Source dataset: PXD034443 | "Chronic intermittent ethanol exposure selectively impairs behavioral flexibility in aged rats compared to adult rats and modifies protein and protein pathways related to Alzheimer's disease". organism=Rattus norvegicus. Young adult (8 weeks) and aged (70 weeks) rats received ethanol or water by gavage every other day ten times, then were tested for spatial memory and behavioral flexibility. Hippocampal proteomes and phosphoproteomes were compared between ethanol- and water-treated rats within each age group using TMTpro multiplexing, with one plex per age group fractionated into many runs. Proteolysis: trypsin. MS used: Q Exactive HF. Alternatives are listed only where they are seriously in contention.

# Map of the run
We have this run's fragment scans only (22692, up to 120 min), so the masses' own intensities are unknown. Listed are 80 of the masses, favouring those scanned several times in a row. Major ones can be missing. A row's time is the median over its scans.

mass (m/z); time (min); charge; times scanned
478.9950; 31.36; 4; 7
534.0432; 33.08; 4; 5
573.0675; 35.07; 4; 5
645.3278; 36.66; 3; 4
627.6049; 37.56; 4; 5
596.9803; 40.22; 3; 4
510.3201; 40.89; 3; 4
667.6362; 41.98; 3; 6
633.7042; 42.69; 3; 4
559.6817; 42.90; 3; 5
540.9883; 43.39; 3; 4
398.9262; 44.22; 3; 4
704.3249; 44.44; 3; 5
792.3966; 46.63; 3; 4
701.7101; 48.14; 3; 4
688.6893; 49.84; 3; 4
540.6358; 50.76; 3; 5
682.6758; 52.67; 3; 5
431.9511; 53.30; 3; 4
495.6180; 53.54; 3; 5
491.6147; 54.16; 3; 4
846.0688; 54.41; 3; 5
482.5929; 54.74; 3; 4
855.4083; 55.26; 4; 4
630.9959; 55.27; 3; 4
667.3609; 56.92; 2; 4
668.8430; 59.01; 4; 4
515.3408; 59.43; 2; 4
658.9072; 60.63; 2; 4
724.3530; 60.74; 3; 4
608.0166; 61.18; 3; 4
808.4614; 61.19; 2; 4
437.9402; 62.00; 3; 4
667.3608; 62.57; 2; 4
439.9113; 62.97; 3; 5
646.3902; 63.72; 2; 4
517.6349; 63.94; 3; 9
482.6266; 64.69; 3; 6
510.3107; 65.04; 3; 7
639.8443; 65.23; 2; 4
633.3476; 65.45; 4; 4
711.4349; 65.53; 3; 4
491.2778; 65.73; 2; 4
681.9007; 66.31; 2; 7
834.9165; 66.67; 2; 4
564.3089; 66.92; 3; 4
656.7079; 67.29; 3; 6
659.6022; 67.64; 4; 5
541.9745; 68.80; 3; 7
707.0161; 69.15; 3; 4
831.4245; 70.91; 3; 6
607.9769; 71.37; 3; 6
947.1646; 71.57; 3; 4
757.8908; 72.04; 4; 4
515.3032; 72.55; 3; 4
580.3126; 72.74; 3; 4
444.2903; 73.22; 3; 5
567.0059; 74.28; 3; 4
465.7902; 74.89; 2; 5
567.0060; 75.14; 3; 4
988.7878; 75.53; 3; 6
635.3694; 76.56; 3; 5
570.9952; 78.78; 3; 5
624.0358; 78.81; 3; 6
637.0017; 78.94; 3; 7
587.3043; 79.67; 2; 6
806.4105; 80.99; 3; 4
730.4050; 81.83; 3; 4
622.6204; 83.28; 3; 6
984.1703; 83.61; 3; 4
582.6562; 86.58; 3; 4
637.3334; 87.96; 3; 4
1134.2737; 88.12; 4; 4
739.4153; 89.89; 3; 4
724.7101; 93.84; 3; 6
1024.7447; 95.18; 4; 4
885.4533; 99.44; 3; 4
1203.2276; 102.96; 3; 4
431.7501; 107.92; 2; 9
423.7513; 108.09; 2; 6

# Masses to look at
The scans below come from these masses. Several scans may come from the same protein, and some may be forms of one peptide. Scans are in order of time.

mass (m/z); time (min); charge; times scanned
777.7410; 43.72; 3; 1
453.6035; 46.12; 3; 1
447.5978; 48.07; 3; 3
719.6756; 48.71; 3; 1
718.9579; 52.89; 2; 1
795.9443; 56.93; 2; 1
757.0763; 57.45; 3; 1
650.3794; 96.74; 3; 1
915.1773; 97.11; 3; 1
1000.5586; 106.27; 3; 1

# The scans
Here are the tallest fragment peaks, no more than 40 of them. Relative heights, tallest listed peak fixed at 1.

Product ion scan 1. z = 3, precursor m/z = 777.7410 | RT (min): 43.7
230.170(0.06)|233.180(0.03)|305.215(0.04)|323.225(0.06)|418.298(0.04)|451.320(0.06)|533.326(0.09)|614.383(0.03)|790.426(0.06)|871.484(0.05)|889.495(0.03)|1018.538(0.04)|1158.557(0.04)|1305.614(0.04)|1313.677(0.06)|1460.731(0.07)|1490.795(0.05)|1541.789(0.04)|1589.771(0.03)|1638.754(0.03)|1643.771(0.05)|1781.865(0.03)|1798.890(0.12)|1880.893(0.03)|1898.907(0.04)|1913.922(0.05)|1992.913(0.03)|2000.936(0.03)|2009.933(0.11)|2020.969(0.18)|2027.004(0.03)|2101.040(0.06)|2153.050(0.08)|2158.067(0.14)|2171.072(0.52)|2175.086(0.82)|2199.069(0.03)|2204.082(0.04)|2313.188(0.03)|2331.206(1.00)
Candidate sequences:
- [TMTpro]-LDQEVEGGRGDEQYK[TMTpro], 0.99
Source protein: Dedicator of cytokinesis 5 (Dock5, A0A8I5ZK89)
Interpreted peaks:
y1: 451.320
y2: 614.383
y4: 871.484
y9: 1313.677
y11: 1541.789
y13: 1798.890
y14: 1913.922
b1: 418.298
b2: 533.326
b4: 790.426
b5: 889.495
b6: 1018.538
b11: 1460.731
b12: 1589.771
b14: 1880.893
y13-NH3: 1781.865
precursor: 2331.206
tag ion: 305.215

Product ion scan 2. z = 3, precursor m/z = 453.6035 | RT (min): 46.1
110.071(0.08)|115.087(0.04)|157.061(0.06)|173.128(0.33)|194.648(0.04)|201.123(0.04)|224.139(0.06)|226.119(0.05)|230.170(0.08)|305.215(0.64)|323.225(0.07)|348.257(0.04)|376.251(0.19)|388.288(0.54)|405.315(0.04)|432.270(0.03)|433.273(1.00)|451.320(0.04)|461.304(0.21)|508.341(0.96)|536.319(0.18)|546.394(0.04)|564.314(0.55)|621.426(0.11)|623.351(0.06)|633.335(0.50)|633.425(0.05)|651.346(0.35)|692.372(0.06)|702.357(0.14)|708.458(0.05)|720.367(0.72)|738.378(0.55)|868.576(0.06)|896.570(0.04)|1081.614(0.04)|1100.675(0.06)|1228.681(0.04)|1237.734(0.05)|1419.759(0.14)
Candidate sequences:
- [TMTpro]-AGMSSLK[TMTpro]G, 0.99
Source protein: T-complex protein 1 subunit zeta (Cct6a, F7ELS2)
Interpreted peaks:
y2: 508.341
y3: 621.426
y4: 708.458
b1: 376.251
b2: 433.273
b3: 564.314
b4: 651.346
b5: 738.378
b4-H2O: 633.335
b5-H2O: 720.367
a1: 348.257
a3: 536.319
a4: 623.351
internal SL-CO: 173.128
internal SL: 201.123
internal LK[TMTpro]: 546.394
internal SLK[TMTpro]: 633.425
tag ion: 305.215

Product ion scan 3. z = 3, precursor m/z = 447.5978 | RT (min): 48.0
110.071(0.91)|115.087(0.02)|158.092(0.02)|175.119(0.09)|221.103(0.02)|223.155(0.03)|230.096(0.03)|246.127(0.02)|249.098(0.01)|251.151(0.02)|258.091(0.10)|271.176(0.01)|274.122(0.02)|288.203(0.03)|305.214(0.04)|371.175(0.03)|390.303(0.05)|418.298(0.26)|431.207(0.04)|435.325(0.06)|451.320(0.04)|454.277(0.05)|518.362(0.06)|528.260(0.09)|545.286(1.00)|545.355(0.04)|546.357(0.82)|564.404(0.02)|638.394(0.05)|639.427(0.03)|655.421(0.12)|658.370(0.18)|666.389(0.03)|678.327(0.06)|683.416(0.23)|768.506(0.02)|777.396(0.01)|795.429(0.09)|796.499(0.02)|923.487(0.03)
Candidate sequences:
- [TMTpro]-LQHLPC[Carbamidomethyl]LR, 0.99
Source protein: Microtubule-associated protein 1S (Map1s, P0C5W1)
Interpreted peaks:
y1: 175.119
y2: 288.203
y4: 545.286
y5: 658.370
y6: 795.429
y7: 923.487
b1: 418.298
b2: 546.357
b3: 683.416
b4: 796.499
y1-NH3: 158.092
y2-NH3: 271.176
y3-NH3: 431.207
y4-NH3: 528.260
b3-NH3: 666.389
a1: 390.303
a2: 518.362
a3: 655.421
a4: 768.506
internal HL-CO: 223.155
internal PC[Carbamidomethyl]-CO: 230.096
internal C[Carbamidomethyl]L-CO: 246.127
internal HL: 251.151
internal PC[Carbamidomethyl]: 258.091
internal C[Carbamidomethyl]L: 274.122
internal LPC[Carbamidomethyl]: 371.175
immonium H: 110.071
tag ion: 305.214

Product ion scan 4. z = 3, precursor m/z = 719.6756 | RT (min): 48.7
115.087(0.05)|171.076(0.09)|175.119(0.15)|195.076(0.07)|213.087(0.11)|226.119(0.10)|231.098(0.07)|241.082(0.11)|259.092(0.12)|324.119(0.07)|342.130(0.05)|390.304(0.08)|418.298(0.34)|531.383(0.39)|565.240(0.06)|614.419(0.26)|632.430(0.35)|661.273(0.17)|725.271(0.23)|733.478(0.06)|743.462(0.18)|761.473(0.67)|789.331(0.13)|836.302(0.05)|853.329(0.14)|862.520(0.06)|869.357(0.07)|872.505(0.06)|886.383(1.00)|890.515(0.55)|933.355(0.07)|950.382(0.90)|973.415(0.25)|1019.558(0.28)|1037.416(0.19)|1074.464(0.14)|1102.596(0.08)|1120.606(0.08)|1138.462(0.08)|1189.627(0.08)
Candidate sequences:
- [TMTpro]-ILTEEETSPQC[Carbamidomethyl]QM[Oxidation]DR, 0.99
Source protein: NCK interacting protein with SH3 domain (Nckipsd, D3ZWX4)
Interpreted peaks:
y1: 175.119
y4: 565.240
y5: 725.271
y6: 853.329
y7: 950.382
y8: 1037.416
y9: 1138.462
b1: 418.298
b2: 531.383
b3: 632.430
b4: 761.473
b5: 890.515
b6: 1019.558
b7: 1120.606
y5-CH4SO: 661.273
y6-CH4SO: 789.331
y6-NH3: 836.302
y7-CH4SO: 886.383
y7-NH3: 933.355
y8-CH4SO: 973.415
y9-CH4SO: 1074.464
b3-H2O: 614.419
b4-H2O: 743.462
b5-H2O: 872.505
b7-H2O: 1102.596
b8-H2O: 1189.627
a1: 390.304
a4: 733.478
a5: 862.520
internal TE-H2O: 213.087
internal PQ: 226.119
internal TE: 231.098
internal EE-H2O: 241.082
internal EE: 259.092

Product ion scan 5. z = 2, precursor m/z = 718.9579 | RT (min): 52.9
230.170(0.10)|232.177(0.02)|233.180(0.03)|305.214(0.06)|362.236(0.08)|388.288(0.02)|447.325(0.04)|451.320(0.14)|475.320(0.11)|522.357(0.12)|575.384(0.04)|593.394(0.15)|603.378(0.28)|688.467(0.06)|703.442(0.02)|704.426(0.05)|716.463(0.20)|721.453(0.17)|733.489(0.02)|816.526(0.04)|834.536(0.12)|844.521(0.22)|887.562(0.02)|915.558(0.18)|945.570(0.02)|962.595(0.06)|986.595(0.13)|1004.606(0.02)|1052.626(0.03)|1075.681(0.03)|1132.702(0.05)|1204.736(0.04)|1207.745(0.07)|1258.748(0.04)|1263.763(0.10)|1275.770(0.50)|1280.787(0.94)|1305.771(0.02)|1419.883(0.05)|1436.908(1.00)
Candidate sequences:
- [TMTpro]-GLQIQAAK[TMTpro], 0.99
Source protein: Actin related protein 10 (Actr10, A0A8I6A8R4)
Interpreted peaks:
y1: 451.320
y2: 522.357
y3: 593.394
y4: 721.453
y5: 834.536
y6: 962.595
y7: 1075.681
b1: 362.236
b2: 475.320
b3: 603.378
b4: 716.463
b5: 844.521
b6: 915.558
b7: 986.595
y4-H2O: 703.442
y4-NH3: 704.426
y6-NH3: 945.570
a2: 447.325
a3: 575.384
a4: 688.467
a5: 816.526
a6: 887.562
precursor: 1436.908
tag ion: 305.214

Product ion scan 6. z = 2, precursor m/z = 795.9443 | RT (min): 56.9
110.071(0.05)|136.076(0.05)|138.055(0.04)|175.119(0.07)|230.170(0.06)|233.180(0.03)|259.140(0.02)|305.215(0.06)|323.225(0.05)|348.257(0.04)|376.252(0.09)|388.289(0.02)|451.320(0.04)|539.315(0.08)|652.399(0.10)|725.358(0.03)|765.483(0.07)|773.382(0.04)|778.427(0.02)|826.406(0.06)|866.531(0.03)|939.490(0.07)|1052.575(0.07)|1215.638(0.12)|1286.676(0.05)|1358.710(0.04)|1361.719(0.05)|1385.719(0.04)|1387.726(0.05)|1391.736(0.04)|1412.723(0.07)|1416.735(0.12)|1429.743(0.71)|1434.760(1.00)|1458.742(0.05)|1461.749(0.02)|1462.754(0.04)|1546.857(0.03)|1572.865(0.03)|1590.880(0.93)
Candidate sequences:
- [TMTpro]-AYIITGQTYTR, 0.99
Source protein: Adenylosuccinate lyase (Adsl, A6HSY1)
Interpreted peaks:
y1: 175.119
y6: 725.358
y7: 826.406
y8: 939.490
y9: 1052.575
y10: 1215.638
b1: 376.252
b2: 539.315
b3: 652.399
b4: 765.483
b5: 866.531
y2-NH3: 259.140
a1: 348.257
precursor: 1590.880
immonium Y: 136.076
tag ion: 305.215

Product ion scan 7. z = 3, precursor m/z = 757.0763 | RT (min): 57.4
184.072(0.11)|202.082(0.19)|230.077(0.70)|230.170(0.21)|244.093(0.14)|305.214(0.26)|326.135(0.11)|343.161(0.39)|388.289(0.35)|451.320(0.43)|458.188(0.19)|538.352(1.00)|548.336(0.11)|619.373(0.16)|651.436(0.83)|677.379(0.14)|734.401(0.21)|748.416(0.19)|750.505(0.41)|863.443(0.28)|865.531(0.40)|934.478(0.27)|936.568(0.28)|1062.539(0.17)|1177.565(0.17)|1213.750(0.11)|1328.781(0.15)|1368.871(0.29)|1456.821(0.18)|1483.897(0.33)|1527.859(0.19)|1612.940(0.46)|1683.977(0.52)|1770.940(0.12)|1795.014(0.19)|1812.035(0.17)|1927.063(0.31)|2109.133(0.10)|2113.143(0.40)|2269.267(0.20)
Candidate sequences:
- NDLDQAEDK[TMTpro]ADVLSK[TMTpro], 0.99
Source protein: RAB GTPase activating protein 1-like (Rabgap1l, A0A8I6AXS5)
Interpreted peaks:
y1: 451.320
y2: 538.352
y3: 651.436
y4: 750.505
y5: 865.531
y6: 936.568
y7: 1368.871
y8: 1483.897
y9: 1612.940
y10: 1683.977
y11: 1812.035
y12: 1927.063
b2: 230.077
b3: 343.161
b4: 458.188
y11-NH3: 1795.014
b3-NH3: 326.135
a2: 202.082
internal DQ: 244.093
internal DK[TMTpro]: 548.336
internal DK[TMTpro]A: 619.373
internal EDK[TMTpro]: 677.379
internal DK[TMTpro]AD: 734.401
internal AEDK[TMTpro]: 748.416
tag ion: 305.214

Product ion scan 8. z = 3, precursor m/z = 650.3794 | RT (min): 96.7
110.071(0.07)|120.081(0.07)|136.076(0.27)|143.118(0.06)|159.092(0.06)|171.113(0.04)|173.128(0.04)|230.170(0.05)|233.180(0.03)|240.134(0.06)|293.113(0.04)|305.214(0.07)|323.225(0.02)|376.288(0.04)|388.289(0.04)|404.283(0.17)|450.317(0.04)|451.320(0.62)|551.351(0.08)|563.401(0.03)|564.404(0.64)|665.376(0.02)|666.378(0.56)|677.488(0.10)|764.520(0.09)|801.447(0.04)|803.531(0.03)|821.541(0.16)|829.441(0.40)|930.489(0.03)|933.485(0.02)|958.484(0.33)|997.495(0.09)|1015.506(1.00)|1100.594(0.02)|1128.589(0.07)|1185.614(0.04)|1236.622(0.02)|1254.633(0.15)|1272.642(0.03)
Candidate sequences:
- [TMTpro]-VFDYEGLGSLLK[TMTpro], 0.99
Source protein: Dedicator of cytokinesis 5 (Dock5, A0A8I5ZK89)
Interpreted peaks:
y1: 451.320
y2: 564.404
y3: 677.488
y4: 764.520
y5: 821.541
b1: 404.283
b2: 551.351
b3: 666.378
b4: 829.441
b5: 958.484
b6: 1015.506
b7: 1128.589
b8: 1185.614
b9: 1272.642
y5-H2O: 803.531
b6-H2O: 997.495
b9-H2O: 1254.633
a1: 376.288
a4: 801.447
a5: 930.489
a7: 1100.594
internal GL-CO: 143.118
internal GL: 171.113
internal YE: 293.113
immonium F: 120.081
immonium Y: 136.076
tag ion: 305.214

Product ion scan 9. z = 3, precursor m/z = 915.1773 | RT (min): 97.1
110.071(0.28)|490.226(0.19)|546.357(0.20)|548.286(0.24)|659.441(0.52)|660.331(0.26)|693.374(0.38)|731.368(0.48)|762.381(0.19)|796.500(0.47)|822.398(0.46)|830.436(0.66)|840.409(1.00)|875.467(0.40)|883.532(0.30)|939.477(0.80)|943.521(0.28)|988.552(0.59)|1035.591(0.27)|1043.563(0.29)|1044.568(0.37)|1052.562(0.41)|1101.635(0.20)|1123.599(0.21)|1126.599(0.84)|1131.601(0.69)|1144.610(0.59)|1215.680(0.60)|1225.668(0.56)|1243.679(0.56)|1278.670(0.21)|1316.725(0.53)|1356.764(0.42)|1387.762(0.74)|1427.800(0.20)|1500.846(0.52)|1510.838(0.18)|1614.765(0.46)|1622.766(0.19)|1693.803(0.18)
Candidate sequences:
- [TMTpro]-QLLHSC[Carbamidomethyl]TVIATNILLVDEIMR, 0.99
Source protein: T-complex protein 1 subunit zeta (Cct6a, F7ELS2)
Interpreted peaks:
y4: 548.286
y6: 762.381
y7: 875.467
y8: 988.552
y9: 1101.635
y10: 1215.680
y11: 1316.725
y12: 1387.762
y13: 1500.846
b2: 546.357
b3: 659.441
b4: 796.500
b5: 883.532
b6: 1043.563
b7: 1144.610
b8: 1243.679
b9: 1356.764
b10: 1427.800
b7-H2O: 1126.599
b8-H2O: 1225.668
b11-H2O: 1510.838
immonium H: 110.071
b6 M+1: 1044.568

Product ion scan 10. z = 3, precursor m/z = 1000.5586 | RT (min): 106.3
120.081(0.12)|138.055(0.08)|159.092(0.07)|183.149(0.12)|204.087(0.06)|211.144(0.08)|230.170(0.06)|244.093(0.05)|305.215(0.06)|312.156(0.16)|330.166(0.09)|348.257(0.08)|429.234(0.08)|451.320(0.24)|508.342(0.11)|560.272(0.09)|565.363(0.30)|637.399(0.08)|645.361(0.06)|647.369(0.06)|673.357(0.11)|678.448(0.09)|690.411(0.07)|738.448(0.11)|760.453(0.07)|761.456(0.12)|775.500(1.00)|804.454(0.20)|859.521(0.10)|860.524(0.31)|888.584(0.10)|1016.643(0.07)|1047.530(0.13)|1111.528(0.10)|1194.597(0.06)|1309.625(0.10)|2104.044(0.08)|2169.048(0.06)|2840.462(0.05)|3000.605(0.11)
Candidate sequences:
- ESLVLPIYEGIPVLNC[Carbamidomethyl]WGALPLGGK[TMTpro], 0.90
Source protein: Actin related protein 10 (Actr10, A0A8I6A8R4)
Interpreted peaks:
y1: 451.320
y2: 508.342
y3: 565.363
y4: 678.448
y5: 775.500
y6: 888.584
y8: 1016.643
b3: 330.166
b4: 429.234
b3-H2O: 312.156
internal LP-CO: 183.149
internal LP: 211.144
internal PIYEG: 560.272
internal PIYEGI: 673.357
immonium W: 159.092
tag ion: 305.215

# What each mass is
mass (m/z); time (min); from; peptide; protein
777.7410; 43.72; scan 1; [TMTpro]-LDQEVEGGRGDEQYK[TMTpro]; Dock5
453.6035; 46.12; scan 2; [TMTpro]-AGMSSLK[TMTpro]G; Cct6a
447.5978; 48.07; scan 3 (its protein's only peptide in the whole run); [TMTpro]-LQHLPC[Carbamidomethyl]LR; Map1s (rests on one peptide)
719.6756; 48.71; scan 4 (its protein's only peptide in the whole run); [TMTpro]-ILTEEETSPQC[Carbamidomethyl]QM[Oxidation]DR; Nckipsd (rests on one peptide)
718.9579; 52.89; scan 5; [TMTpro]-GLQIQAAK[TMTpro]; Actr10
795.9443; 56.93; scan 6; [TMTpro]-AYIITGQTYTR; Adsl
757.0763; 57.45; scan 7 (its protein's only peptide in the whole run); NDLDQAEDK[TMTpro]ADVLSK[TMTpro]; Rabgap1l (rests on one peptide)
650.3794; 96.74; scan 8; [TMTpro]-VFDYEGLGSLLK[TMTpro]; Dock5
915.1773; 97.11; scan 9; [TMTpro]-QLLHSC[Carbamidomethyl]TVIATNILLVDEIMR; Cct6a
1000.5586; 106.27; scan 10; ESLVLPIYEGIPVLNC[Carbamidomethyl]WGALPLGGK[TMTpro]; Actr10

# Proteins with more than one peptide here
- Scans 1 and 8: 2 peptides of Dedicator of cytokinesis 5 (Dock5, A0A8I5ZK89). These scans cover residues 1155-1169 and 1332-1343 of its 1868 residues.
- Scans 2 and 9: 2 peptides of T-complex protein 1 subunit zeta (Cct6a, F7ELS2). These scans cover residues 535-563 of its 563 residues.
- Scans 5 and 10: 2 peptides of Actin related protein 10 (Actr10, A0A8I6A8R4). These scans cover residues 145-169 and 285-292 of its 479 residues.